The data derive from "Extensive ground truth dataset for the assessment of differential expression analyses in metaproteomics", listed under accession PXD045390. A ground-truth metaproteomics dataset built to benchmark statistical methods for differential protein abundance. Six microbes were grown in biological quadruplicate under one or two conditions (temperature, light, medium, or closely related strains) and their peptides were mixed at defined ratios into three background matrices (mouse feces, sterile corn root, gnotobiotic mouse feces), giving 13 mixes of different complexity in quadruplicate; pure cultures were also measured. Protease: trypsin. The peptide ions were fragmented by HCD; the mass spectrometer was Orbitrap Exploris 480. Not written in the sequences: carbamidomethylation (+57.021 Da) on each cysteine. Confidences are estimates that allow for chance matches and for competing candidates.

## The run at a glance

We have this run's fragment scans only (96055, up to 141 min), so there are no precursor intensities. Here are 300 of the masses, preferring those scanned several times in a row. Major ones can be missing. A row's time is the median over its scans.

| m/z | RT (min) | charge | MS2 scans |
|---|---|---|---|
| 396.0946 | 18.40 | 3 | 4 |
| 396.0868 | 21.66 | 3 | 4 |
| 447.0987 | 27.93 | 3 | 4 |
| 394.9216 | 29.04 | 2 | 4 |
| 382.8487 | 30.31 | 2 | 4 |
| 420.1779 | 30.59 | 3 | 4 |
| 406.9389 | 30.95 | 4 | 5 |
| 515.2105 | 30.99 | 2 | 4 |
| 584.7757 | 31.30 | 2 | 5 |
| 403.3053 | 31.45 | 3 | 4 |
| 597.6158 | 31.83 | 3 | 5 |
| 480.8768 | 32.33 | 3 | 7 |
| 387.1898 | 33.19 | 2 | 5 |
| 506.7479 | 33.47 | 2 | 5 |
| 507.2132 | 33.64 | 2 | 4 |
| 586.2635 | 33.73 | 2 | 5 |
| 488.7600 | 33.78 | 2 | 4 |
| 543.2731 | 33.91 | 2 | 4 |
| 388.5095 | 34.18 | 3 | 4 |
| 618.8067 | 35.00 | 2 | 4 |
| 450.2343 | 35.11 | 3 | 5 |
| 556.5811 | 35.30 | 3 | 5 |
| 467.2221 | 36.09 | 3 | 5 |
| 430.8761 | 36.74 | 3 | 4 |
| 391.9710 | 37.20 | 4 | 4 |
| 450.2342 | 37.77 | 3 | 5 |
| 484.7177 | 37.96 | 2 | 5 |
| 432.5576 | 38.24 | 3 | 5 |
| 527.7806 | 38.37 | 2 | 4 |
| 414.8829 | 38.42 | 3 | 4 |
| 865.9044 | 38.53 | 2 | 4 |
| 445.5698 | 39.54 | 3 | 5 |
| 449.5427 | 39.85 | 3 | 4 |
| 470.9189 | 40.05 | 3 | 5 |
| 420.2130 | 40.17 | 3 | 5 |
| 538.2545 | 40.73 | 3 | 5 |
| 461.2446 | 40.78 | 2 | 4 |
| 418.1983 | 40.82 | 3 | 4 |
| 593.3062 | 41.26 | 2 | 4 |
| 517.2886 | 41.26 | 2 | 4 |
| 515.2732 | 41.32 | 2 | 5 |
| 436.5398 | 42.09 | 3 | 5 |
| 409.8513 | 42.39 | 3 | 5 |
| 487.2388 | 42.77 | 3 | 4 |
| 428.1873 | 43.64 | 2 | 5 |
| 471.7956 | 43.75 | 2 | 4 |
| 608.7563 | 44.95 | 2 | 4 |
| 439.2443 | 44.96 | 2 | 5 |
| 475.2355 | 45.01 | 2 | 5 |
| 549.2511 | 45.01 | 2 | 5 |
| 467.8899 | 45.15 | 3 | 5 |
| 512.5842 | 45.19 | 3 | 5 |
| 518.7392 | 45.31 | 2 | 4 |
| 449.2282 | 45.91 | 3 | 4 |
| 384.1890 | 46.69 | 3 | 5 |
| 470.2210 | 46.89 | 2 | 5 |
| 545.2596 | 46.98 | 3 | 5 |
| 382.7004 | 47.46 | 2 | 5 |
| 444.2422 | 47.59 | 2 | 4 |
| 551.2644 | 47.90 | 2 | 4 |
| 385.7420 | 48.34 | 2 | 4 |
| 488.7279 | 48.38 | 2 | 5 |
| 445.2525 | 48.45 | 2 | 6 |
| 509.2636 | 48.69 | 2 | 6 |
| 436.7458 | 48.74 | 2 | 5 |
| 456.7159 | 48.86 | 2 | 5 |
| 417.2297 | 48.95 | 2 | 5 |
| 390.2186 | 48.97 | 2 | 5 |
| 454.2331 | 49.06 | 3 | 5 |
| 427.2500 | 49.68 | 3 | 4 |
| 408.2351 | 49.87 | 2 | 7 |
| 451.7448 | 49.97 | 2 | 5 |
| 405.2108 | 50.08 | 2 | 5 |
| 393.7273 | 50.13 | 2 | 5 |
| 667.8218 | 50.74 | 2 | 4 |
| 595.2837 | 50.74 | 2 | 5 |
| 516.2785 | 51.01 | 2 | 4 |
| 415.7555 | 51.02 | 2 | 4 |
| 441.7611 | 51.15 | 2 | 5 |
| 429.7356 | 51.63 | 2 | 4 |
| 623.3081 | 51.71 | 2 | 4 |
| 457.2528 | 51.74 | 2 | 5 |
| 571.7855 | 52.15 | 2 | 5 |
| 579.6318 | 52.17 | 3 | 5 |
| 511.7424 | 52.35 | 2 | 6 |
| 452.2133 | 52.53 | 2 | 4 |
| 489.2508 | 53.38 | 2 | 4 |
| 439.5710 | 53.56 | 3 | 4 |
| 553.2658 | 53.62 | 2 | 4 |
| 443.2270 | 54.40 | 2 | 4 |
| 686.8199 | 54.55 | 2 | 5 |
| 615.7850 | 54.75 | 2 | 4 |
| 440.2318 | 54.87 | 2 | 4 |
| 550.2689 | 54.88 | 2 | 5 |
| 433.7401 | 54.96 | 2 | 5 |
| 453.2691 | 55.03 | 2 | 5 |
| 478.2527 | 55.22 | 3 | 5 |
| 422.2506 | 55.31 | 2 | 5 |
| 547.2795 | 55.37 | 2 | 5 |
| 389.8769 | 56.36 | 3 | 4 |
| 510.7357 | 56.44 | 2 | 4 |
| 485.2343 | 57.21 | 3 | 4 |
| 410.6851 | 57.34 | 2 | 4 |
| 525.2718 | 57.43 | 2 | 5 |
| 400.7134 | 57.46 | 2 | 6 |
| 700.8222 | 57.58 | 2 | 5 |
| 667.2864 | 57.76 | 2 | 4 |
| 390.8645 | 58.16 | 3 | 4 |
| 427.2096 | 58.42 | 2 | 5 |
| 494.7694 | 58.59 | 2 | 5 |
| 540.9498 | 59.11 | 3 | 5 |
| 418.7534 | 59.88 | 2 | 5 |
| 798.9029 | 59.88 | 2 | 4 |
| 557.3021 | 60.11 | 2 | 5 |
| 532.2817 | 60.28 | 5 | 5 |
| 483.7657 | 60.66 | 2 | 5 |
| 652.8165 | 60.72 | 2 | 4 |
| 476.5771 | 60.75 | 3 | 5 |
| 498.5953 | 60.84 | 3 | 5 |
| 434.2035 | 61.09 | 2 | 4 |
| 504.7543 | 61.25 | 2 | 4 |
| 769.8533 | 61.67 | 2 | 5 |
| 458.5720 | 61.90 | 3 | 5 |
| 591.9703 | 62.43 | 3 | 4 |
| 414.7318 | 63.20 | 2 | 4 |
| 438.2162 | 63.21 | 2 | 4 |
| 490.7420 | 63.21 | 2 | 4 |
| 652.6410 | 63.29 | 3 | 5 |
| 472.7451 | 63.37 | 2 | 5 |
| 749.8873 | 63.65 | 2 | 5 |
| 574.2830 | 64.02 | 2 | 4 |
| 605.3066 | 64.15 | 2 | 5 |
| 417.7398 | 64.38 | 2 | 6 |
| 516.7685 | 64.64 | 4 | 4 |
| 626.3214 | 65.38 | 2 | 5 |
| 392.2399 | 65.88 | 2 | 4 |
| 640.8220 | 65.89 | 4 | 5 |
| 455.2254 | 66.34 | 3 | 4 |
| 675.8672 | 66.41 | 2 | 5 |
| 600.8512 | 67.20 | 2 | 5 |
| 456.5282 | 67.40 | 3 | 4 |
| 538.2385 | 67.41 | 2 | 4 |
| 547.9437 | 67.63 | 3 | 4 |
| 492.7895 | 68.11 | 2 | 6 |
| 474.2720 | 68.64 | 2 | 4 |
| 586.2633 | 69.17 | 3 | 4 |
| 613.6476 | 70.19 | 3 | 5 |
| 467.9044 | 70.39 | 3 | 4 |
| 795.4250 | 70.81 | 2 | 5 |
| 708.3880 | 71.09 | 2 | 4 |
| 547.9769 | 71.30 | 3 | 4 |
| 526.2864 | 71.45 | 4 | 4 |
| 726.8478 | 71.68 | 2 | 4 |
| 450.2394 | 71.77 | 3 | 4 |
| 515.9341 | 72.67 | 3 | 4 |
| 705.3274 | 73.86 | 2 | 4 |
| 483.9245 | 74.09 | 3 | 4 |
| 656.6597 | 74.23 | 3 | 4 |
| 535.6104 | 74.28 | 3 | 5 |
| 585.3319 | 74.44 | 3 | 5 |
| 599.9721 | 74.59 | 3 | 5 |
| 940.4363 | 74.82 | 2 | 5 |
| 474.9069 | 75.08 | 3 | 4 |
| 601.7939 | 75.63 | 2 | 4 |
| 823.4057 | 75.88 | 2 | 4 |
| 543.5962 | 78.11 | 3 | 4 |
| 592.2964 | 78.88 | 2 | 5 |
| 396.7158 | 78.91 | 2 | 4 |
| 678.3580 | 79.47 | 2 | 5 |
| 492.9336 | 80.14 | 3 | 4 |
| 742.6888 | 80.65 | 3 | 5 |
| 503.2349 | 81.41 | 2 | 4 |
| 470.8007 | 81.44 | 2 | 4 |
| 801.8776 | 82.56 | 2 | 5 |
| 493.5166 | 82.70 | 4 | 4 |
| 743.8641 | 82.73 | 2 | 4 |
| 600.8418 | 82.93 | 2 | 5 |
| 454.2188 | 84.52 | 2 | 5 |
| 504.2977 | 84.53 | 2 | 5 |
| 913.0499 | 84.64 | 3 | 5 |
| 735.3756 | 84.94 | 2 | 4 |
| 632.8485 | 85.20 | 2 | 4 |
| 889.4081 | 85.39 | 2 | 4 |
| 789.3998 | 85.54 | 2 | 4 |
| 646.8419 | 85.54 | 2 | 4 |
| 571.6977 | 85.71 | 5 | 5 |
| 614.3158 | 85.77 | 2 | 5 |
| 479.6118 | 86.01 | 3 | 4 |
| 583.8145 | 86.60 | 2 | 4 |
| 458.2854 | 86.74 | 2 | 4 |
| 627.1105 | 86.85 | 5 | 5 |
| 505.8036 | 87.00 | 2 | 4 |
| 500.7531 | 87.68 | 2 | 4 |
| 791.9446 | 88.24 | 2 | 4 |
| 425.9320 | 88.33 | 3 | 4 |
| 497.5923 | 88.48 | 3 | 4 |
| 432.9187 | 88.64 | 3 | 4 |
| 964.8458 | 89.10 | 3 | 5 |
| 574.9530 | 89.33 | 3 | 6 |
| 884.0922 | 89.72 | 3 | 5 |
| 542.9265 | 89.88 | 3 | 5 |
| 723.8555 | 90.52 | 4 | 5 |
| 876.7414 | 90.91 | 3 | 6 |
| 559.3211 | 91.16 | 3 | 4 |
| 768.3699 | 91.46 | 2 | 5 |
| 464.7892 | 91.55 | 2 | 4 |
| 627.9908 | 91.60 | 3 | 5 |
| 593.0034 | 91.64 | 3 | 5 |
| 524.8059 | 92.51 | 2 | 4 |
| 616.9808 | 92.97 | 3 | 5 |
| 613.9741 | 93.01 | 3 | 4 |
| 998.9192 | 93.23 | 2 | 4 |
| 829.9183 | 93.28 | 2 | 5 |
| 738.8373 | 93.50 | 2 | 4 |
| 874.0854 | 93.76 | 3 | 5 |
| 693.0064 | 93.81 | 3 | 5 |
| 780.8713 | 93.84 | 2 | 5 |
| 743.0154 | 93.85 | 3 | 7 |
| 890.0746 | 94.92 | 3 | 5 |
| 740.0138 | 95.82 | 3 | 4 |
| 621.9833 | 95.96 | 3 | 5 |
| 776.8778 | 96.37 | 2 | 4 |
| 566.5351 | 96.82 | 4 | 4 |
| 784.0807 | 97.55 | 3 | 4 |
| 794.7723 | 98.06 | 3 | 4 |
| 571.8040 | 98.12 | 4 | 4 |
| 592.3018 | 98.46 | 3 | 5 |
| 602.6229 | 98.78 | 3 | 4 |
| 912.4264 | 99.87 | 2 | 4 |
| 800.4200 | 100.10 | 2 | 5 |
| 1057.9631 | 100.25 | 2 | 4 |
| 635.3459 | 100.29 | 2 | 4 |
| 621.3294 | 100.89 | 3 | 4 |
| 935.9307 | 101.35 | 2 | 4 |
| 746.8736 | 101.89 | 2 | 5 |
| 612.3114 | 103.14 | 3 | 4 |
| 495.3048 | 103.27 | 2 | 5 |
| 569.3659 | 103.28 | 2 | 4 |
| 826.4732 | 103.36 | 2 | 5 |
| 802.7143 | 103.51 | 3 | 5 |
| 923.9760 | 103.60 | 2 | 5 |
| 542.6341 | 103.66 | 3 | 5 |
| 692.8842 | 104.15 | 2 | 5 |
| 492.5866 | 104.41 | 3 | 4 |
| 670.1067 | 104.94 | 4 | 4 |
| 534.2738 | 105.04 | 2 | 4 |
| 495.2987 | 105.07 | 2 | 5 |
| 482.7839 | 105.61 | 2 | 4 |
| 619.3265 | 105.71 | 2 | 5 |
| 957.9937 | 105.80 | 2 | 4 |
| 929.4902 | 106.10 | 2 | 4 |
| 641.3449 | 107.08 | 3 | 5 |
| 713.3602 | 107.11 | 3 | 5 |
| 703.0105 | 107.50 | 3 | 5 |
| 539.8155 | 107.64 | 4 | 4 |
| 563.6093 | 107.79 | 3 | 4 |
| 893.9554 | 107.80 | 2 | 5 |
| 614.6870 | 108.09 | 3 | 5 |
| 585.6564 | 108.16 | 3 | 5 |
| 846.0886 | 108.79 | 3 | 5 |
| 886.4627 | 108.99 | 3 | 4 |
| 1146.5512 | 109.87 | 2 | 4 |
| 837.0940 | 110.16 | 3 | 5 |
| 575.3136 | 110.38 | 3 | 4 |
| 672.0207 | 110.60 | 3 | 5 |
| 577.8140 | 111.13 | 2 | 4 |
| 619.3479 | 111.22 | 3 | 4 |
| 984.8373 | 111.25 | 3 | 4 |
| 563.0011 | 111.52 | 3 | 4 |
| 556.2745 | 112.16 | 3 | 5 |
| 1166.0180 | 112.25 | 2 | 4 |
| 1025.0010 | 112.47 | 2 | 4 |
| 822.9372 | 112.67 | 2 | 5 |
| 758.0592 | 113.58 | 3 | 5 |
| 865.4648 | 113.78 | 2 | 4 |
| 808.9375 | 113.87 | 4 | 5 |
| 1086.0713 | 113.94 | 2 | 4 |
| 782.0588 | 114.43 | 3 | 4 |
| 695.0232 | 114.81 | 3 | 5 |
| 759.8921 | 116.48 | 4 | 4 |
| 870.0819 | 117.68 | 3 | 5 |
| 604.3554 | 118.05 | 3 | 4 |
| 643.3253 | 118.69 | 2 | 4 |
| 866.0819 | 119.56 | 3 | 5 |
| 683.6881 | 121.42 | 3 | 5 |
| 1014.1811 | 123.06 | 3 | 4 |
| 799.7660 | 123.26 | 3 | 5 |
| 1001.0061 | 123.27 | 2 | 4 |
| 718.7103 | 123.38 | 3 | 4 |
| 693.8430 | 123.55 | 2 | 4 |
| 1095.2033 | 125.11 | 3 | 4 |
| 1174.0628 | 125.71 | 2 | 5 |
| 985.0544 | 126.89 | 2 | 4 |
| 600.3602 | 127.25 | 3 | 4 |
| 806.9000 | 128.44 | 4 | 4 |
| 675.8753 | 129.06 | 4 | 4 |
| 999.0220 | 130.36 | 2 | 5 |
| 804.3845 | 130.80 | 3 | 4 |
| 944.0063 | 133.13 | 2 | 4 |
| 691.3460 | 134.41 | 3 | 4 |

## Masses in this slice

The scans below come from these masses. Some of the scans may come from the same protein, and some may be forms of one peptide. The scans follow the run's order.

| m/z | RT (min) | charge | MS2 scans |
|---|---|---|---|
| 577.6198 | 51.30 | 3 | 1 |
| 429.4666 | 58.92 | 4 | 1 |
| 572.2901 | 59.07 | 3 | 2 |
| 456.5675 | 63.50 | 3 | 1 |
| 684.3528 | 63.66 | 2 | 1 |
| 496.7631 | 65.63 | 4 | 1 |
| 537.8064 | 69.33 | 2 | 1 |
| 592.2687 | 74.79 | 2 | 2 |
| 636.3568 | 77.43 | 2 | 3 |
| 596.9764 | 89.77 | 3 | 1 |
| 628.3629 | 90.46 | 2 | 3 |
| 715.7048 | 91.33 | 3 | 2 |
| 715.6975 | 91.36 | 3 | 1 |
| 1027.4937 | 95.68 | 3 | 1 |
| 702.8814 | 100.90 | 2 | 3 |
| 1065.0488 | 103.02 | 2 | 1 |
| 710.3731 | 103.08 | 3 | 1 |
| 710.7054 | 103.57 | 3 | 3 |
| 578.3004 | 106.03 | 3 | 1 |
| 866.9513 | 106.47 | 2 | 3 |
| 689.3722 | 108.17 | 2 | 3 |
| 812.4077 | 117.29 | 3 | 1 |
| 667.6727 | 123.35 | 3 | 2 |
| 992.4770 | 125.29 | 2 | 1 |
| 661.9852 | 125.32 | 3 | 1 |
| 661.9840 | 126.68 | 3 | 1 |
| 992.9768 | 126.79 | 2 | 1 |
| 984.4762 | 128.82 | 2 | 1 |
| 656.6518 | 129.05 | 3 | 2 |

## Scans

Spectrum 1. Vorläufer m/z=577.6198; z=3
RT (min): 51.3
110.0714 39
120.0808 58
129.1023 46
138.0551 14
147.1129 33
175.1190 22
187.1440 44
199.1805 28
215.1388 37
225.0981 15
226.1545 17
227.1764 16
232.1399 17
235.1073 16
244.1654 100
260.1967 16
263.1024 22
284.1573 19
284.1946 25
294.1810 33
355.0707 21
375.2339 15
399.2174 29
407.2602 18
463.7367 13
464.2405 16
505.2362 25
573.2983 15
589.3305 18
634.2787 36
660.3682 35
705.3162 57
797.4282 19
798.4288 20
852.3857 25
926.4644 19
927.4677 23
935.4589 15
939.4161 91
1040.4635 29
Likeliest peptide: FDVSHPKPM[Oxidation]SAEELK
Estimated confidence: 0.90
Assignments: 110.0714: immonium H; 120.0808: immonium F; 129.1023: y1-H2O; 147.1129: y1; 235.1073: a2; 260.1967: y2; 263.1024: b2; 573.2983: y10^2
Another precursor seems to contribute: LLEHAVDTVR/2 at m/z 576.82, with 175.1190: y1; 227.1764: b2; 375.2339: y3; 589.3305: y5; 660.3682: y6; 797.4282: y7; 926.4644: y8

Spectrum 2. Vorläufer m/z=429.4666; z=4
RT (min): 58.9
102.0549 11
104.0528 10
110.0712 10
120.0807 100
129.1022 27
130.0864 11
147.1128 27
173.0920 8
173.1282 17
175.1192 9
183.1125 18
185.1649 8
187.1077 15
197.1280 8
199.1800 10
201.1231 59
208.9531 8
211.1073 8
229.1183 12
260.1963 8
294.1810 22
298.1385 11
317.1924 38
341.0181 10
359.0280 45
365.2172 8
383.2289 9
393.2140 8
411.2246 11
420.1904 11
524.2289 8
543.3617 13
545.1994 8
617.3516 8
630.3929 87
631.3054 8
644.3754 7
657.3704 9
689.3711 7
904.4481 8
Likeliest peptide: FDVSHPKPMSAEELK
Estimated confidence: 0.60
Other candidates: another sequence or form 0.40
Assignments: 102.0549: immonium E; 104.0528: immonium M; 110.0712: immonium H; 120.0807: immonium F; 129.1022: y1-H2O; 130.0864: y1-NH3; 147.1128: y1; 260.1963: y2; 904.4481: y8

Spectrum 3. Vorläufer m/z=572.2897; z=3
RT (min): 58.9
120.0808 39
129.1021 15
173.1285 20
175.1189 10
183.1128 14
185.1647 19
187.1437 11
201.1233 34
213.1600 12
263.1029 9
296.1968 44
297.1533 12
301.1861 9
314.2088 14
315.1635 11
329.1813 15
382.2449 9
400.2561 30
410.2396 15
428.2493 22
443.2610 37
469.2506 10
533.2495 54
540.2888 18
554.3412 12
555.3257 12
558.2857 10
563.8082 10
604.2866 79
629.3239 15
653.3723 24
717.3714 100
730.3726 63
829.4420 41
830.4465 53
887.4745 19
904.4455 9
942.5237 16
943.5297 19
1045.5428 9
Likeliest peptide: FDVSHPKPMSAEELK
Estimated confidence: 0.60
Other candidates: another sequence or form 0.40
Assignments: 120.0808: immonium F; 129.1021: y1-H2O; 263.1029: b2; 904.4455: y8
Another precursor seems to contribute: VGTGIIAGGPM[Oxidation]R/2 at m/z 572.81, with 175.1189: y1; 315.1635: b4; 428.2493: b5; 533.2495: y5; 604.2866: y6; 717.3714: y7; 887.4745: y9; 1045.5428: y11

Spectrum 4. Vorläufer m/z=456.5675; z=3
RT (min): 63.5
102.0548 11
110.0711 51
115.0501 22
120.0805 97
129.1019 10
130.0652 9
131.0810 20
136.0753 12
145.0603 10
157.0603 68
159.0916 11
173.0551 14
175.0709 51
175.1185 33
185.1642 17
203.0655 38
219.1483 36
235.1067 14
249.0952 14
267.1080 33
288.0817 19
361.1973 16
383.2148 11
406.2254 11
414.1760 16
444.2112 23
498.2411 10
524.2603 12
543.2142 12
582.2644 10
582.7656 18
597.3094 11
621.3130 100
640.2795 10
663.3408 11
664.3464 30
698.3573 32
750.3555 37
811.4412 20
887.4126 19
Likeliest peptide: DGDAVVLTVDHAR
Estimated confidence: 0.99
Assignments: 110.0711: immonium H; 145.0603: a2; 173.0551: b2; 175.1185: y1; 288.0817: b3; 383.2148: y3; 406.2254: y7^2; 498.2411: y4; 597.3094: y5; 698.3573: y6; 811.4412: y7
Another precursor seems to contribute: SDFEHEPYWR/3 at m/z 455.87, with 203.0655: b2; 361.1973: y2; 524.2603: y3; 621.3130: y4; 750.3555: y5; 887.4126: y6

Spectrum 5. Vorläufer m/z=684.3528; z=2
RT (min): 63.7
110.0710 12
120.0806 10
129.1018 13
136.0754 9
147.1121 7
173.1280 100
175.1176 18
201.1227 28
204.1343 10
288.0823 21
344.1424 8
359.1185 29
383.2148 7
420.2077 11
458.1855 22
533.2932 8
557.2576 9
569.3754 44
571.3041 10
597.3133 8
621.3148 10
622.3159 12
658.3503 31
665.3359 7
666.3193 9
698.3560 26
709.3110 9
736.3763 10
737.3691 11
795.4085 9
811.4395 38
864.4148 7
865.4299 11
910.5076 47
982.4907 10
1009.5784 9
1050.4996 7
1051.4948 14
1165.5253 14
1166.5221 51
Same neutral mass as scan 4, at another charge and at about the same time. Shared peaks include scan 4's b3, y1, y3, y5, y6 and y7.
Likeliest peptide: DGDAVVLTVDHAR
Estimated confidence: 0.99
Assignments: 110.0710: immonium H; 175.1176: y1; 288.0823: b3; 359.1185: b4; 383.2148: y3; 458.1855: b5; 557.2576: b6; 597.3133: y5; 698.3560: y6; 811.4395: y7; 910.5076: y8; 1009.5784: y9

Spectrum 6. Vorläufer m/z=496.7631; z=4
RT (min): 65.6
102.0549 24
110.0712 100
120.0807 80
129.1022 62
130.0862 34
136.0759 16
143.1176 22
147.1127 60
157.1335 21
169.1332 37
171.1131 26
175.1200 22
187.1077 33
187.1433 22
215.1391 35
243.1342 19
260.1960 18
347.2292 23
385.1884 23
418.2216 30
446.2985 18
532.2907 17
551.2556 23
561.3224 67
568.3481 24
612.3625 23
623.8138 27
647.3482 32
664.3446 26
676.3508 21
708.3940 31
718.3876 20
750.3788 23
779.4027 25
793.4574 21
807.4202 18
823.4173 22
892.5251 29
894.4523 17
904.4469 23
Likeliest peptide: LRFDVSHPKPMSAEELK
Estimated confidence: 0.90
Assignments: 102.0549: immonium E; 110.0712: immonium H; 120.0807: immonium F; 129.1022: y1-H2O; 130.0862: y1-NH3; 147.1127: y1; 260.1960: y2; 532.2907: b4; 676.3508: y6; 718.3876: b6; 904.4469: y8

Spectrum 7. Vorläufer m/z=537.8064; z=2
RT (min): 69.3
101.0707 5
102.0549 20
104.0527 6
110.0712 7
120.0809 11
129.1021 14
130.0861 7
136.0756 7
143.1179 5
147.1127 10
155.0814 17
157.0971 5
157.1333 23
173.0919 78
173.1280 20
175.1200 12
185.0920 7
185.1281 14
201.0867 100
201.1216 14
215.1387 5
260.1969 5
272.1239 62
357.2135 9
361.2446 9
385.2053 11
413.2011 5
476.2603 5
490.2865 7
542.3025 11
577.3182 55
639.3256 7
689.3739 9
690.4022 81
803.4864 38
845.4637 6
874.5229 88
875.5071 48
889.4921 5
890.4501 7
Likeliest peptide: AEALISETLK
Estimated confidence: 0.99
Assignments: 102.0549: immonium E; 129.1021: y1-H2O; 130.0861: y1-NH3; 147.1127: y1; 157.1333: internal-AL-CO; 173.0919: a2; 173.1280: internal-IS-CO; 185.1281: internal-AL; 201.0867: b2; 201.1216: internal-IS; 215.1387: internal-TL; 260.1969: y2; 272.1239: b3; 357.2135: a4; 361.2446: y3; 385.2053: b4; 490.2865: y4; 577.3182: y5; 690.4022: y6; 803.4864: y7; 874.5229: y8

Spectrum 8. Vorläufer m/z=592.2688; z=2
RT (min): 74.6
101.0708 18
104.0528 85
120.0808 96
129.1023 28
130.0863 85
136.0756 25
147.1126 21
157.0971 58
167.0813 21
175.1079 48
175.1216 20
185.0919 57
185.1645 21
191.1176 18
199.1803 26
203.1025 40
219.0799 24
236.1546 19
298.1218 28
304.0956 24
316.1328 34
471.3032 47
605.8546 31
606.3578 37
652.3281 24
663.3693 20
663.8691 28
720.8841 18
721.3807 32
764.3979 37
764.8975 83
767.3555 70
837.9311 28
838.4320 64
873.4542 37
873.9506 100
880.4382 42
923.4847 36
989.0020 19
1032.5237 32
Likeliest peptide: GDMLDGETAFK
Estimated confidence: 0.90
Assignments: 104.0528: immonium M; 120.0808: immonium F; 129.1023: y1-H2O; 130.0863: y1-NH3; 147.1126: y1; 304.0956: b3; 652.3281: y6; 767.3555: y7; 880.4382: y8

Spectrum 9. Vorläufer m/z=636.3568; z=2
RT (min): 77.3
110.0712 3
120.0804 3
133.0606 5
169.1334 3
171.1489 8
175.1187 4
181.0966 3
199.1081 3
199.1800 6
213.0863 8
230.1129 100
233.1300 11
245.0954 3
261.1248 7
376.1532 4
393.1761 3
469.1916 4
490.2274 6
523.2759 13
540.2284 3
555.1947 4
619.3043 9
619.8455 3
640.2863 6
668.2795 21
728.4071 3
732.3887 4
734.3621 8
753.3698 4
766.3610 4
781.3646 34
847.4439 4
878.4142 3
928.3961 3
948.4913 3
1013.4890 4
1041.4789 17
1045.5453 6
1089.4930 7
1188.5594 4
Likeliest peptide: LLPTLVQQM[Oxidation]GR
Estimated confidence: 0.90
Assignments: 175.1187: y1; 199.1800: a2; 523.2759: y9^2; 734.3621: y6; 847.4439: y7; 948.4913: y8; 1045.5453: y9

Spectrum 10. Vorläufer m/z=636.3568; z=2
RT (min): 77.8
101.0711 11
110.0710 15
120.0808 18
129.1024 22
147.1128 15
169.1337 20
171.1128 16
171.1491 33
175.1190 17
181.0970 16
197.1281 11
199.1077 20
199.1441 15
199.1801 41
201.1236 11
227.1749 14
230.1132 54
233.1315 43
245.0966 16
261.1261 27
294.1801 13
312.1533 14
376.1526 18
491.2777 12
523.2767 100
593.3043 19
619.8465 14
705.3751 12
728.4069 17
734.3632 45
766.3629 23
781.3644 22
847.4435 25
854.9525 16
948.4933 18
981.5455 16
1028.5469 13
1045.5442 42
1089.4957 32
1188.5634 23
The same precursor as scan 9 and at about the same time. Recurring here: that scan's y1, y6, y7, y8, y9 and y9^2.
Likeliest peptide: LLPTLVQQM[Oxidation]GR
Estimated confidence: 0.90
Assignments: 101.0711: immonium Q; 175.1190: y1; 199.1801: a2; 227.1749: b2; 491.2777: y9-CH4SO^2; 523.2767: y9^2; 734.3632: y6; 847.4435: y7; 948.4933: y8; 981.5455: y9-CH4SO; 1045.5442: y9

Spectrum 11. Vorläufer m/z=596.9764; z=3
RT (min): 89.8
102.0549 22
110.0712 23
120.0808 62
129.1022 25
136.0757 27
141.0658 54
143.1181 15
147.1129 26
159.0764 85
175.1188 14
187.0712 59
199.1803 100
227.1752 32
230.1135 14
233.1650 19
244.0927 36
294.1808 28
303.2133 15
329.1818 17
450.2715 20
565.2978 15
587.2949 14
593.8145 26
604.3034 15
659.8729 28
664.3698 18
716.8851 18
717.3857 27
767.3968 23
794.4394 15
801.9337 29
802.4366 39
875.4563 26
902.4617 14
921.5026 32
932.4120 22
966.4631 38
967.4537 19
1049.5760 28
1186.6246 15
Likeliest peptide: GEGLFVHQGTVVDGVFK
Estimated confidence: 0.90
Assignments: 102.0549: immonium E; 110.0712: immonium H; 120.0808: immonium F; 129.1022: y1-H2O; 147.1129: y1; 159.0764: a2; 187.0712: b2; 244.0927: b3; 294.1808: y2; 450.2715: y4; 565.2978: y5; 593.8145: y11^2; 604.3034: b12-NH3^2; 664.3698: y6; 716.8851: y13^2; 717.3857: y13^2+i; 801.9337: y15^2; 802.4366: y15^2+i; 921.5026: y9; 1186.6246: y11

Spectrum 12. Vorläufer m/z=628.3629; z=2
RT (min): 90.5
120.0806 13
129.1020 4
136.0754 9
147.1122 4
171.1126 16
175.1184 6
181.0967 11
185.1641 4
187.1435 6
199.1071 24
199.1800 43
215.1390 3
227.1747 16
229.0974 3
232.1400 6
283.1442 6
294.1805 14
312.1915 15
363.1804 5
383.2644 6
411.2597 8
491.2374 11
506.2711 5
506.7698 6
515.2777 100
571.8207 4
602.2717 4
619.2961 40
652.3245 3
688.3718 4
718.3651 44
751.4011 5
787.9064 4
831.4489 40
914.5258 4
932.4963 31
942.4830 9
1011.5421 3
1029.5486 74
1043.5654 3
Compared with scan 9, this peptide measures about 15.99 Da lighter. Recurring here: scan 9's y1. Moved by the same mass, divided by the ion's charge: scan 9's y6 to 718.3651, y7 to 831.4489, y8 to 932.4963, y9 to 1029.5486, y9^2 to 515.2777.
Likeliest peptide: LLPTLVQQMGR
Estimated confidence: 0.99
Assignments: 171.1126: internal-PT-CO; 175.1184: y1; 181.0967: internal-PT-H2O; 187.1435: internal-TL-CO; 199.1071: internal-PT; 199.1800: a2; 215.1390: internal-TL; 227.1747: b2; 232.1400: y2; 294.1805: internal-LPT-H2O; 312.1915: internal-LPT; 363.1804: y3; 411.2597: internal-PTLV; 491.2374: y4; 506.2711: y9-H2O^2; 506.7698: y9-NH3^2; 515.2777: y9^2; 571.8207: y10^2; 602.2717: y5-NH3; 619.2961: y5; 718.3651: y6; 831.4489: y7; 932.4963: y8; 1011.5421: y9-H2O; 1029.5486: y9

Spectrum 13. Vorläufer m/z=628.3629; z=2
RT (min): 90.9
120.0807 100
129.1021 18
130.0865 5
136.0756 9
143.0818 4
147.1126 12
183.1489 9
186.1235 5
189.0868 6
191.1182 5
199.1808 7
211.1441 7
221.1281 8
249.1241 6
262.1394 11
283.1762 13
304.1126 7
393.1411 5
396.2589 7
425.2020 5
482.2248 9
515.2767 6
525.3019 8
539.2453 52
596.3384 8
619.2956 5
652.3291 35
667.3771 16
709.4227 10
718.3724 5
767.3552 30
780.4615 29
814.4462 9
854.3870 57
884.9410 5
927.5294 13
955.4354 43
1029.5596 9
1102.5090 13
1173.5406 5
The same precursor as scan 12 and at about the same time. Recurring here: scan 12's y5, y6, y9 and y9^2.
Likeliest peptide: LLPTLVQQMGR
Estimated confidence: 0.90
Assignments: 199.1808: a2; 515.2767: y9^2; 619.2956: y5; 718.3724: y6; 1029.5596: y9
Another precursor seems to contribute: LPGKLEAAFTSDLGGYDK/3 at m/z 627.99, with 147.1126: y1; 211.1441: b2; 262.1394: y2; 396.2589: b4; 425.2020: y3; 482.2248: y4; 539.2453: y5; 652.3291: y6; 709.4227: b7; 767.3552: y7; 780.4615: b8; 854.3870: y8; 927.5294: b9; 955.4354: y9; 1102.5090: y10; 1173.5406: y11

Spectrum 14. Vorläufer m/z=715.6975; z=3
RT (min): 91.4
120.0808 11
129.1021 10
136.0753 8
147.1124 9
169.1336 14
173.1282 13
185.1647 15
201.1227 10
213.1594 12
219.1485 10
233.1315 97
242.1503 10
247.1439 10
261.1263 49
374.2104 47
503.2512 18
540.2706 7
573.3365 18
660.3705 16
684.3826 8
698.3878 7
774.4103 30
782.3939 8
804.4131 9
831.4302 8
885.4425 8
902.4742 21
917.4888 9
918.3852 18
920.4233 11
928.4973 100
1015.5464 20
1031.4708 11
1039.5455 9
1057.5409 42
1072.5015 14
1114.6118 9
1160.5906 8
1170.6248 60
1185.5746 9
Likeliest peptide: IVEDM[Oxidation]ANEIVLQNSPVTTR
Estimated confidence: 0.90
Assignments: 185.1647: a2; 213.1594: b2; 573.3365: y5; 660.3705: y6; 774.4103: y7; 885.4425: y8-NH3; 902.4742: y8; 918.3852: b8; 1015.5464: y9; 1031.4708: b9; 1114.6118: y10
Another precursor seems to contribute: M[Oxidation]ILEPDVVEIEK/2 at m/z 715.88, with 147.1124: y1; 261.1263: b2; 374.2104: b3; 503.2512: b4; 928.4973: y8; 1057.5409: y9; 1170.6248: y10

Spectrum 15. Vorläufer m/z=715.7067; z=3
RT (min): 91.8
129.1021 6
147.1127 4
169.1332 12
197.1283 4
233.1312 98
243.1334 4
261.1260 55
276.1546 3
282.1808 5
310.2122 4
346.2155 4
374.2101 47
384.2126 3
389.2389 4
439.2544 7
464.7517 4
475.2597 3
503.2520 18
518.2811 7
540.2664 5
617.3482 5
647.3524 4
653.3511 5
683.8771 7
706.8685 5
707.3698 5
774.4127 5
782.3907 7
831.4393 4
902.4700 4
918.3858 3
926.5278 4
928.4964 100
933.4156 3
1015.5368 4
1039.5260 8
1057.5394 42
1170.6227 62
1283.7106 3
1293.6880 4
The same precursor as scan 14 and at about the same time. The peaks in common include scan 14's b8, y7, y8 and y9.
Likeliest peptide: IVEDM[Oxidation]ANEIVLQNSPVTTR
Estimated confidence: 0.60
Other candidates: another sequence or form 0.40
Assignments: 540.2664: b5-CH4SO; 774.4127: y7; 902.4700: y8; 918.3858: b8; 1015.5368: y9
Another precursor seems to contribute: M[Oxidation]ILEPDVVEIEK/2 at m/z 715.88, with 147.1127: y1; 261.1260: b2; 276.1546: y2; 374.2101: b3; 389.2389: y3; 503.2520: b4; 518.2811: y4; 617.3482: y5; 928.4964: y8; 1057.5394: y9; 1170.6227: y10; 1283.7106: y11

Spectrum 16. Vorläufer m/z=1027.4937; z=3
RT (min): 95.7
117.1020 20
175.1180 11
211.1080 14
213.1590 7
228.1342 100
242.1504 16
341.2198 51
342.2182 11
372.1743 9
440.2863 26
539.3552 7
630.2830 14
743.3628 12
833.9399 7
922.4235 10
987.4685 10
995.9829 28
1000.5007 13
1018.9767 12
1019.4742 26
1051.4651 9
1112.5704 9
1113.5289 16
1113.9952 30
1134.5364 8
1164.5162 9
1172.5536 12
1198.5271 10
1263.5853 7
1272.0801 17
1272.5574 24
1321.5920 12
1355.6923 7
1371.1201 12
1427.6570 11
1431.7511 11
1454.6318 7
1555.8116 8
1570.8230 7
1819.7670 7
Likeliest peptide: VQIVVSQTPFYGESGGQMGDTGVISSDHGK
Estimated confidence: 0.90
Assignments: 211.1080: b2-NH3; 228.1342: b2; 341.2198: b3; 440.2863: b4; 539.3552: b5; 630.2830: y6; 743.3628: y7; 1000.5007: y10; 1172.5536: y12

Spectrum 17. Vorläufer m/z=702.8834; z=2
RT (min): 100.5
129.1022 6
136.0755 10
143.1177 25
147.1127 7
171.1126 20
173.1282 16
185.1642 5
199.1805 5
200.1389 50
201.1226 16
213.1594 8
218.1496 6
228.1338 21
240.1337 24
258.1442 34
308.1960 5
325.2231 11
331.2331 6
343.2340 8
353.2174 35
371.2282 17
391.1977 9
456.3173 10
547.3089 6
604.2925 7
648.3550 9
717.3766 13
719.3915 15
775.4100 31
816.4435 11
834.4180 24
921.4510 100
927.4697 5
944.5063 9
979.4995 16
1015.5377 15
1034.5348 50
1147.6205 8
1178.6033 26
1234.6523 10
Likeliest peptide: GLSLLSDATTDLAK
Estimated confidence: 0.99
Assignments: 129.1022: y1-H2O; 143.1177: a2; 147.1127: y1; 171.1126: b2; 200.1389: y2-H2O; 201.1226: y2-NH3; 218.1496: y2; 240.1337: b3-H2O; 258.1442: b3; 331.2331: y3; 343.2340: a4; 353.2174: b4-H2O; 371.2282: b4; 547.3089: y5; 648.3550: y6; 719.3915: y7; 834.4180: y8; 921.4510: y9; 1034.5348: y10; 1147.6205: y11; 1234.6523: y12
Another precursor seems to contribute: NIYAQVIDDVAGK/2 at m/z 703.37, with 228.1338: b2; 391.1977: b3; 604.2925: y6; 717.3766: y7; 816.4435: y8; 944.5063: y9; 1015.5377: y10; 1178.6033: y11

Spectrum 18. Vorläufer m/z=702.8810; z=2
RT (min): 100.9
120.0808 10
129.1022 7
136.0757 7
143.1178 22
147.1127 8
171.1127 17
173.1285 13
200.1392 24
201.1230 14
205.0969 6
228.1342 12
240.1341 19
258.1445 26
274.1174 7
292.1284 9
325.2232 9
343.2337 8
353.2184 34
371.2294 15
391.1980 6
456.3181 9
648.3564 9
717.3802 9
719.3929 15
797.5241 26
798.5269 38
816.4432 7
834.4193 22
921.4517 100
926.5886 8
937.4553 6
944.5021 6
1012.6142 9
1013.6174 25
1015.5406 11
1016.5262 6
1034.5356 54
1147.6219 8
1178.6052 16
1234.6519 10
Same precursor as scan 17 and at about the same time. Recurring here: that scan's y1, y6, y7, y8, y9, y10, y11 and y12.
Likeliest peptide: GLSLLSDATTDLAK
Estimated confidence: 0.99
Assignments: 129.1022: y1-H2O; 143.1178: a2; 147.1127: y1; 171.1127: b2; 200.1392: y2-H2O; 201.1230: y2-NH3; 240.1341: b3-H2O; 258.1445: b3; 343.2337: a4; 353.2184: b4-H2O; 371.2294: b4; 648.3564: y6; 719.3929: y7; 834.4193: y8; 921.4517: y9; 1016.5262: y10-H2O; 1034.5356: y10; 1147.6219: y11; 1234.6519: y12
Another precursor seems to contribute: NIYAQVIDDVAGK/2 at m/z 703.37, with 228.1342: b2; 391.1980: b3; 717.3802: y7; 816.4432: y8; 944.5021: y9; 1015.5406: y10; 1178.6052: y11

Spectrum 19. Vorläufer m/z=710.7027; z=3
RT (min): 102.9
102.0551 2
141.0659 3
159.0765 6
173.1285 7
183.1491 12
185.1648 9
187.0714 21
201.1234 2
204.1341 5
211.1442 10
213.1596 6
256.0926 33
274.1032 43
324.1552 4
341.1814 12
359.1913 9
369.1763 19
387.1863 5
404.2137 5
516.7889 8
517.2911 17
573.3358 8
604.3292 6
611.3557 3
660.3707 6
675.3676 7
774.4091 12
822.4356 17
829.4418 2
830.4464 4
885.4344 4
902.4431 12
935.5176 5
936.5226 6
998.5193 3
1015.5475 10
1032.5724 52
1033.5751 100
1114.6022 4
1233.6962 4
Likeliest peptide: IVEDMANEIVLQNSPVTTR via the M+1 peak
Estimated confidence: 0.90
Assignments: 102.0551: immonium E; 185.1648: a2; 213.1596: b2; 573.3358: y5; 660.3707: y6; 774.4091: y7; 885.4344: y8-NH3; 998.5193: y9-NH3; 1015.5475: y9; 1114.6022: y10

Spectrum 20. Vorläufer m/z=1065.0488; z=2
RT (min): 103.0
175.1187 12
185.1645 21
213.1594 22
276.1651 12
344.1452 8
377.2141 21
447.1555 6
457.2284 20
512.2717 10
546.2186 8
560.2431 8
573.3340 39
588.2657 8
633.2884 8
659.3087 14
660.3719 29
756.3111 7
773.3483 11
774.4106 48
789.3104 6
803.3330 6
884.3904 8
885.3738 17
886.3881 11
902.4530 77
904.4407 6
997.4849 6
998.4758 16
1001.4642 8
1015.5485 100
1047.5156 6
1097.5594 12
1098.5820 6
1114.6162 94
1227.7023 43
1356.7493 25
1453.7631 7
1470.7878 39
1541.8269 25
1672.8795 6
Against scan 14, the neutral mass is about 15.99 Da lighter. Shared peaks include scan 14's b2, y5, y6, y7, y9 and y10.
Likeliest peptide: IVEDMANEIVLQNSPVTTR
Estimated confidence: 0.99
Assignments: 175.1187: y1; 185.1645: a2; 213.1594: b2; 276.1651: y2; 344.1452: internal-VED; 377.2141: y3; 447.1555: internal-EDMA; 457.2284: b4; 573.3340: y5; 588.2657: b5; 659.3087: b6; 660.3719: y6; 756.3111: b7-NH3; 773.3483: b7; 774.4106: y7; 884.3904: b8-H2O; 885.3738: b8-NH3; 1015.5485: y9; 1114.6162: y10; 1227.7023: y11; 1356.7493: y12; 1453.7631: y13-NH3; 1470.7878: y13; 1541.8269: y14; 1672.8795: y15

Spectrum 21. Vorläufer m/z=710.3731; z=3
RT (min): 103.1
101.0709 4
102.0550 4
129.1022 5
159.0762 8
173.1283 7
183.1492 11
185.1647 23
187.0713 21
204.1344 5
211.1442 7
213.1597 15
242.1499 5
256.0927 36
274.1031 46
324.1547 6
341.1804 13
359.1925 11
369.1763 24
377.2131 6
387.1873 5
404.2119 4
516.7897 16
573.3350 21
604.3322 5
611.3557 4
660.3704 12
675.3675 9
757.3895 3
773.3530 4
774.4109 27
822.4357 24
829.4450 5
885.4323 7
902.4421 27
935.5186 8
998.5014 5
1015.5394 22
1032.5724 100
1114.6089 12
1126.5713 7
Same neutral mass as scan 20, at another charge and at about the same time. Recurring here: scan 20's b2, b7, y3, y5, y6, y7, y9 and y10.
Likeliest peptide: IVEDMANEIVLQNSPVTTR
Estimated confidence: 0.90
Assignments: 101.0709: immonium Q; 102.0550: immonium E; 185.1647: a2; 213.1597: b2; 377.2131: y3; 573.3350: y5; 660.3704: y6; 757.3895: y7-NH3; 773.3530: b7; 774.4109: y7; 885.4323: y8-NH3; 1015.5394: y9; 1114.6089: y10
Another precursor seems to contribute: GESLPIFATVAEGK/2 at m/z 709.88, with 187.0713: b2; 204.1344: y2; 274.1031: b3; 387.1873: b4; 404.2119: y4; 604.3322: y6; 675.3675: y7; 822.4357: y8; 935.5186: y9; 1032.5724: y10

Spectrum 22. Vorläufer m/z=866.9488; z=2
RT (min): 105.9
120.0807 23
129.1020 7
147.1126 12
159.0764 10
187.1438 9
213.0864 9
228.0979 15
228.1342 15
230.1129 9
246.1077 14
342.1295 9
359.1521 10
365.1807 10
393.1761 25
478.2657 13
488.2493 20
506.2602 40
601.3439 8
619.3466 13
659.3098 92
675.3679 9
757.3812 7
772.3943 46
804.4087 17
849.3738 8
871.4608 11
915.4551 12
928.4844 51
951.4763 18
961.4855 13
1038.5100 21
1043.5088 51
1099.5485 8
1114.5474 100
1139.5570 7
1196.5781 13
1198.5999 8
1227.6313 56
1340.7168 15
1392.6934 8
Likeliest peptide: SSAFLIADGVLPSNEGR
Estimated confidence: 0.99
Assignments: 120.0807: immonium F; 228.0979: b3-H2O; 246.1077: b3; 365.1807: a4; 393.1761: b4; 478.2657: a5; 488.2493: b5-H2O; 506.2602: b5; 619.3466: b6; 659.3098: y6; 772.3943: y7; 871.4608: y8; 928.4844: y9; 1043.5088: y10; 1114.5474: y11; 1227.6313: y12; 1340.7168: y13
Another precursor seems to contribute: SAAELNFVEPDETGTSFEENATIK/3 at m/z 867.07, with 147.1126: y1; 159.0764: b2; 230.1129: b3; 675.3679: y6; 804.4087: y7; 951.4763: y8; 1038.5100: y9; 1139.5570: y10; 1196.5781: y11

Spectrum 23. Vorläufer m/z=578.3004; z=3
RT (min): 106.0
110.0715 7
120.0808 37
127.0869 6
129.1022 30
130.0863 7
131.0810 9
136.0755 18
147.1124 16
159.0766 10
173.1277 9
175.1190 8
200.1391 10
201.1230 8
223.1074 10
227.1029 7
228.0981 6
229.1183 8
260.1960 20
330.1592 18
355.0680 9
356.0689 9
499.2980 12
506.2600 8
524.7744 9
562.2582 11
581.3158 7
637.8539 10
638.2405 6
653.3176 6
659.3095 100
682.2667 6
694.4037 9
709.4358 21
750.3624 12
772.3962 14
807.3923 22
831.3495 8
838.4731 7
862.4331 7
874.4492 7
Same neutral mass as scan 22, in a different charge state and at about the same time. The peaks in common include that scan's b5, y6 and y7.
Likeliest peptide: SSAFLIADGVLPSNEGR
Estimated confidence: 0.90
Assignments: 120.0808: immonium F; 175.1190: y1; 228.0981: b3-H2O; 330.1592: y6^2; 506.2600: b5; 562.2582: y5; 659.3095: y6; 772.3962: y7; 862.4331: b9

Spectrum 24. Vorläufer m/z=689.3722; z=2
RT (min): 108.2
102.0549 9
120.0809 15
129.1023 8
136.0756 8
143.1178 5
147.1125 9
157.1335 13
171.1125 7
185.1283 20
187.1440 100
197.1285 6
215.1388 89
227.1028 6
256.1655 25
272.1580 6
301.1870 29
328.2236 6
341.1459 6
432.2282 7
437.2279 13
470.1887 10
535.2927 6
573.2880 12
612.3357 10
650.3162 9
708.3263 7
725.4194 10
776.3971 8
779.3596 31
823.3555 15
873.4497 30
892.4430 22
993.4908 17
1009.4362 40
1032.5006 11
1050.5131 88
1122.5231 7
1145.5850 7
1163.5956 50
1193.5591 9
Likeliest peptide: TLIGTIEDTMGVK
Estimated confidence: 0.99
Assignments: 102.0549: immonium E; 129.1023: y1-H2O; 143.1178: internal-IG-CO; 147.1125: y1; 171.1125: internal-IG; 187.1440: a2; 197.1285: b2-H2O; 215.1388: b2; 272.1580: internal-IGT; 328.2236: b3; 535.2927: y5; 650.3162: y6; 779.3596: y7; 892.4430: y8; 993.4908: y9; 1032.5006: y10-H2O; 1050.5131: y10; 1145.5850: y11-H2O; 1163.5956: y11
Another precursor seems to contribute: AGLGELALPENEPGSSIMPGK/3 at m/z 689.69, with 301.1870: y3; 432.2282: y4; 612.3357: b7; 725.4194: b8; 776.3971: y8; 873.4497: y9

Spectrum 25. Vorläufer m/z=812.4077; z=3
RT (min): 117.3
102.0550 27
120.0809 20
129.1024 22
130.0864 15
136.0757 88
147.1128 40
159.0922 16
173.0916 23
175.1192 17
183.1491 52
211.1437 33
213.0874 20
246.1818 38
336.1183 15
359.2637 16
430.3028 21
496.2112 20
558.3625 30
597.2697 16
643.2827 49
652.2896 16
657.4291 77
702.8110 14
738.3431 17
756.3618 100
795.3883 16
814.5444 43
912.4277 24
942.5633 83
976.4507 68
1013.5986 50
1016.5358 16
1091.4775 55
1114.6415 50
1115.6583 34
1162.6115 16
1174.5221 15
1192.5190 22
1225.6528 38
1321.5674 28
Likeliest peptide: HGATEFLGYDTETAEGVVQAIVK
Estimated confidence: 0.99
Assignments: 102.0550: immonium E; 120.0809: immonium F; 129.1024: y1-H2O; 130.0864: y1-NH3; 136.0757: immonium Y; 147.1128: y1; 173.0916: internal-AT; 246.1818: y2; 336.1183: internal-GYD; 359.2637: y3; 430.3028: y4; 496.2112: b5; 558.3625: y5; 643.2827: b6; 652.2896: b12-H2O^2; 657.4291: y6; 702.8110: b13-H2O^2; 738.3431: b7-H2O; 756.3618: b7; 795.3883: b8-H2O; 942.5633: y9; 976.4507: b9; 1013.5986: y10; 1091.4775: b10; 1114.6415: y11; 1174.5221: b11-H2O; 1192.5190: b11; 1321.5674: b12

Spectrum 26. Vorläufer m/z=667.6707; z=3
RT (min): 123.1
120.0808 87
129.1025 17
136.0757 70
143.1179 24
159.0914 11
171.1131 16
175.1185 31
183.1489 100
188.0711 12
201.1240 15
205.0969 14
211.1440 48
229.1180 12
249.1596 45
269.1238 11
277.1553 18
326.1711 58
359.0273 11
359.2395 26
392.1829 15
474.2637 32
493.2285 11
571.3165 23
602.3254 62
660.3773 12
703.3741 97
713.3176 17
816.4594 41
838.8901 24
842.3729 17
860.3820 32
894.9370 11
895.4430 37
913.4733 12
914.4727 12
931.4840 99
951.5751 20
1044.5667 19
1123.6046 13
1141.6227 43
Likeliest peptide: LYDTYGFPLDLTQDALR
Estimated confidence: 0.99
Assignments: 120.0808: immonium F; 136.0757: immonium Y; 175.1185: y1; 183.1489: internal-PL-CO; 201.1240: internal-LD-CO; 205.0969: internal-GF; 211.1440: internal-PL; 229.1180: internal-LD; 249.1596: a2; 277.1553: b2; 326.1711: internal-PLD; 359.2395: y3; 392.1829: b3; 474.2637: y4; 493.2285: b4; 571.3165: y10^2; 602.3254: y5; 703.3741: y6; 713.3176: b6; 816.4594: y7; 842.3729: b7-H2O; 860.3820: b7; 913.4733: y8-H2O; 914.4727: y8-H2O+i; 931.4840: y8; 1044.5667: y9; 1123.6046: y10-H2O; 1141.6227: y10

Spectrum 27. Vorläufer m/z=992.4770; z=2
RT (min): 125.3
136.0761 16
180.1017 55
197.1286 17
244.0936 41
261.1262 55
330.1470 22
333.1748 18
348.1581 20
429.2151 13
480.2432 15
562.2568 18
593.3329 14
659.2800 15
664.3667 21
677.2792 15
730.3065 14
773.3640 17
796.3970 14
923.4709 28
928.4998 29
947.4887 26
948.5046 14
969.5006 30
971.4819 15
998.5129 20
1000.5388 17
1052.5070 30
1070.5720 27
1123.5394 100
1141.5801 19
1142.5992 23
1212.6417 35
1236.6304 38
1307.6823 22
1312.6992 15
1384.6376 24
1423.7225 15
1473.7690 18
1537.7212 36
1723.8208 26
Likeliest peptide: LM[Oxidation]SVDDAIAEGAMALFGEK
Estimated confidence: 0.99
Assignments: 197.1286: b2-CH4SO; 261.1262: b2; 330.1470: b3-H2O; 333.1748: y3; 348.1581: b3; 429.2151: b4-H2O; 480.2432: y4; 562.2568: b5; 593.3329: y5; 659.2800: b6-H2O; 664.3667: y6; 677.2792: b6; 730.3065: b7-H2O; 923.4709: y9; 1052.5070: y10; 1123.5394: y11; 1236.6304: y12; 1307.6823: y13; 1537.7212: y15; 1723.8208: y17

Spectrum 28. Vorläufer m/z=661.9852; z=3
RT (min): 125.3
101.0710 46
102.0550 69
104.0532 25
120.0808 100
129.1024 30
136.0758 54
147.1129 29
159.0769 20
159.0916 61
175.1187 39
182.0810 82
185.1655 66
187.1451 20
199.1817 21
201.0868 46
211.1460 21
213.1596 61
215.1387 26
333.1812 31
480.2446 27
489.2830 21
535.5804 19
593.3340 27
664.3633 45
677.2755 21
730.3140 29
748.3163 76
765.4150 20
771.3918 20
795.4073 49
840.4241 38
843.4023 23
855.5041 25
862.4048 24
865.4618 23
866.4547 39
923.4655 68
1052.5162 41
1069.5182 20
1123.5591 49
The same neutral mass as scan 27, at another charge and at about the same time. Shared peaks include that scan's b6, y3, y4, y5, y6, y9, y10 and y11.
Likeliest peptide: LM[Oxidation]SVDDAIAEGAMALFGEK
Estimated confidence: 0.99
Assignments: 102.0550: immonium E; 104.0532: immonium M; 120.0808: immonium F; 129.1024: y1-H2O; 147.1129: y1; 201.0868: internal-AE; 333.1812: y3; 480.2446: y4; 593.3340: y5; 664.3633: y6; 677.2755: b6; 730.3140: b7-H2O; 748.3163: b7; 795.4073: y7; 843.4023: b8-H2O; 862.4048: y17^2; 866.4547: y8; 923.4655: y9; 1052.5162: y10; 1123.5591: y11

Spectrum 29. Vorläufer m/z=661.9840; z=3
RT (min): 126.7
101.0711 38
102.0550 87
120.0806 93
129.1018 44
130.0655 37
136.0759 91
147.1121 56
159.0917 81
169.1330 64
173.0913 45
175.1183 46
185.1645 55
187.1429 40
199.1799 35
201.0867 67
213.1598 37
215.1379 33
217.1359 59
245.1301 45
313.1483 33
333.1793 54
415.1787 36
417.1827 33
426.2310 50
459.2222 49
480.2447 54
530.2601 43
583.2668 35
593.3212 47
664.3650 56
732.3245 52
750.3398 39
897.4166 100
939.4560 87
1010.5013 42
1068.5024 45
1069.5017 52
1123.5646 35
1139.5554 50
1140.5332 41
The same precursor as scan 28. A modification may sit on another residue here, which would move the fragments between the two sites. Shared peaks include scan 28's y1, y3, y4, y5 and y6.
Likeliest peptide: LMSVDDAIAEGAM[Oxidation]ALFGEK
Estimated confidence: 0.99
Assignments: 102.0550: immonium E; 120.0806: immonium F; 129.1018: y1-H2O; 130.0655: y2-NH3^2; 147.1121: y1; 217.1359: a2; 245.1301: b2; 333.1793: y3; 415.1787: internal-DDAI; 480.2447: y4; 593.3212: y5; 664.3650: y6; 732.3245: b7; 939.4560: y9; 1068.5024: y10; 1069.5017: y10+i; 1139.5554: y11

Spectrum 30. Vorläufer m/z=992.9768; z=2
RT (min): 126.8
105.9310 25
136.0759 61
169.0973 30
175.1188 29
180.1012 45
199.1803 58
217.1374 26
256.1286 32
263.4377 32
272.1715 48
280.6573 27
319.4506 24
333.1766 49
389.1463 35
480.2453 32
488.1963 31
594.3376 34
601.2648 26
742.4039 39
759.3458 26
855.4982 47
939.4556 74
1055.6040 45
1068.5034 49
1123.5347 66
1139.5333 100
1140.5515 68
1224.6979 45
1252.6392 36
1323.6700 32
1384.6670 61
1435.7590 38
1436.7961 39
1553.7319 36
Likeliest peptide: LMSVDDAIAEGAM[Oxidation]ALFGEK via the M+1 peak
Estimated confidence: 0.90
Assignments: 217.1374: a2; 333.1766: y3; 480.2453: y4; 939.4556: y9; 1068.5034: y10; 1139.5333: y11; 1252.6392: y12; 1323.6700: y13; 1553.7319: y15

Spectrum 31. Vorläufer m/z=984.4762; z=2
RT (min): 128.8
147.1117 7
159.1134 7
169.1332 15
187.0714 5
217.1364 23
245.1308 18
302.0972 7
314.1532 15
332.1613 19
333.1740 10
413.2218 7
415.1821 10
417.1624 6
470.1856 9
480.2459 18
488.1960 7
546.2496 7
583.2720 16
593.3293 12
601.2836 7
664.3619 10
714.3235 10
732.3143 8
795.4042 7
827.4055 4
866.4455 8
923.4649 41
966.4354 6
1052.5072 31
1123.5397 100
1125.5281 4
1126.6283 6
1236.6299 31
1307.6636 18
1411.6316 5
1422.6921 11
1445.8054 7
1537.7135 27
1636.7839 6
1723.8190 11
Compared with scan 29, the neutral mass is about 15.99 Da lighter. The peaks in common include scan 29's b2, b7, y1, y3, y4, y5 and y6. Moved by the same mass: that scan's y9 to 923.4649, y10 to 1052.5072, y11 to 1123.5397.
Likeliest peptide: LMSVDDAIAEGAMALFGEK
Estimated confidence: 0.99
Assignments: 147.1117: y1; 187.0714: internal-DA; 217.1364: a2; 245.1308: b2; 302.0972: internal-DDA; 314.1532: b3-H2O; 332.1613: b3; 333.1740: y3; 413.2218: b4-H2O; 415.1821: internal-DDAI; 417.1624: internal-SVDD; 480.2459: y4; 546.2496: b5; 593.3293: y5; 664.3619: y6; 714.3235: b7-H2O; 732.3143: b7; 795.4042: y7; 827.4055: b8-H2O; 866.4455: y8; 923.4649: y9; 1052.5072: y10; 1123.5397: y11; 1236.6299: y12; 1307.6636: y13; 1422.6921: y14; 1537.7135: y15; 1636.7839: y16; 1723.8190: y17

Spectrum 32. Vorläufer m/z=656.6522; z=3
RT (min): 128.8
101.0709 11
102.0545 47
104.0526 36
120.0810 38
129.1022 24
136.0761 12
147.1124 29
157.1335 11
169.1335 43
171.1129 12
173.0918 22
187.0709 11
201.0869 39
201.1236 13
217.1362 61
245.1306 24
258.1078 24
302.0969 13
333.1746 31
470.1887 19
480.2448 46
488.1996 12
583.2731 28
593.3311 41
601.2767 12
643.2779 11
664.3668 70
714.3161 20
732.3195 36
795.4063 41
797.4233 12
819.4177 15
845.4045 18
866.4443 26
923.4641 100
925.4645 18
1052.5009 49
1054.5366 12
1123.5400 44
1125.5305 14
Same neutral mass as scan 31, at another charge and at about the same time. The peaks in common include that scan's y4, y5, y6, y7, y8, y9, y10 and y11.
Likeliest peptide: LMSVDDAIAEGAMALFGEK
Estimated confidence: 0.99
Assignments: 102.0545: immonium E; 104.0526: immonium M; 120.0810: immonium F; 129.1022: y1-H2O; 147.1124: y1; 173.0918: internal-AE-CO; 187.0709: internal-DA; 201.0869: internal-AE; 217.1362: a2; 245.1306: b2; 258.1078: internal-AEG; 302.0969: internal-DDA; 333.1746: y3; 480.2448: y4; 593.3311: y5; 643.2779: b6-H2O; 664.3668: y6; 714.3161: b7-H2O; 732.3195: b7; 795.4063: y7; 845.4045: b8; 866.4443: y8; 923.4641: y9; 1052.5009: y10; 1123.5400: y11

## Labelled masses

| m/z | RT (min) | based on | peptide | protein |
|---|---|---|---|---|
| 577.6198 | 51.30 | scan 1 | FDVSHPKPM[Oxidation]SAEELK | alaS |
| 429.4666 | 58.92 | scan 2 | FDVSHPKPMSAEELK (uncertain) | alaS, if the peptide is right |
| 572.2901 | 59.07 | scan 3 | FDVSHPKPMSAEELK (uncertain) | alaS, if the peptide is right |
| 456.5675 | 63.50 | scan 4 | DGDAVVLTVDHAR | alaS |
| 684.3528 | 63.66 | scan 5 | DGDAVVLTVDHAR | alaS |
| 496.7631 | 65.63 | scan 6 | LRFDVSHPKPMSAEELK | alaS |
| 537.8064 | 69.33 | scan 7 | AEALISETLK | alaS |
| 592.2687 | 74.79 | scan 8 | GDMLDGETAFK | alaS |
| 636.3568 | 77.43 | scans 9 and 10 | LLPTLVQQM[Oxidation]GR | alaS |
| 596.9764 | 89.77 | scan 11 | GEGLFVHQGTVVDGVFK | alaS |
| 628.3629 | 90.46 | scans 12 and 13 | LLPTLVQQMGR | alaS |
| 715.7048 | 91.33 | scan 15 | IVEDM[Oxidation]ANEIVLQNSPVTTR (uncertain) | alaS, if the peptide is right |
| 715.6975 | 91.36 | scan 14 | IVEDM[Oxidation]ANEIVLQNSPVTTR | alaS |
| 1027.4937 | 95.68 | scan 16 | VQIVVSQTPFYGESGGQMGDTGVISSDHGK | alaS |
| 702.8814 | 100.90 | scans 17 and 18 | GLSLLSDATTDLAK | alaS |
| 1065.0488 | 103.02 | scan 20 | IVEDMANEIVLQNSPVTTR | alaS |
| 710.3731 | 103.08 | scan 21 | IVEDMANEIVLQNSPVTTR | alaS |
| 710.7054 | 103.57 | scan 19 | IVEDMANEIVLQNSPVTTR via the M+1 peak | alaS |
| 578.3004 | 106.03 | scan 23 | SSAFLIADGVLPSNEGR | alaS |
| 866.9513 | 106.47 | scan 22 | SSAFLIADGVLPSNEGR | alaS |
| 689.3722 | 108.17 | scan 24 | TLIGTIEDTMGVK | alaS |
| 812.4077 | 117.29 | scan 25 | HGATEFLGYDTETAEGVVQAIVK | alaS |
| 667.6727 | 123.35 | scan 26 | LYDTYGFPLDLTQDALR | alaS |
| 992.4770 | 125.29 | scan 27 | LM[Oxidation]SVDDAIAEGAMALFGEK | alaS |
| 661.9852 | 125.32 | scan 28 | LM[Oxidation]SVDDAIAEGAMALFGEK | alaS |
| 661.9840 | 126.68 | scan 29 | LMSVDDAIAEGAM[Oxidation]ALFGEK | alaS |
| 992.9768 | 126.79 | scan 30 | LMSVDDAIAEGAM[Oxidation]ALFGEK via the M+1 peak | alaS |
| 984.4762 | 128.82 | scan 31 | LMSVDDAIAEGAMALFGEK | alaS |
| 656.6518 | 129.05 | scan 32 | LMSVDDAIAEGAMALFGEK | alaS |

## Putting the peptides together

- Scans 1, 4, 5, 6, 7, 8, 9, 10, 11, 12, 13, 14, 16, 17, 18, 19, 20, 21, 22, 23, 24, 25, 26, 27, 28, 29, 30, 31 and 32: 15 peptides of Alanine--tRNA ligase (alaS, Q1MFZ9, Rhizobium johnstonii). These scans cover residues 252-264, 280-296, 324-334, 342-351, 364-405, 450-472, 486-515, 525-554 and 592-646 of its 884 residues. Scans 2, 3 and 15 may belong here too.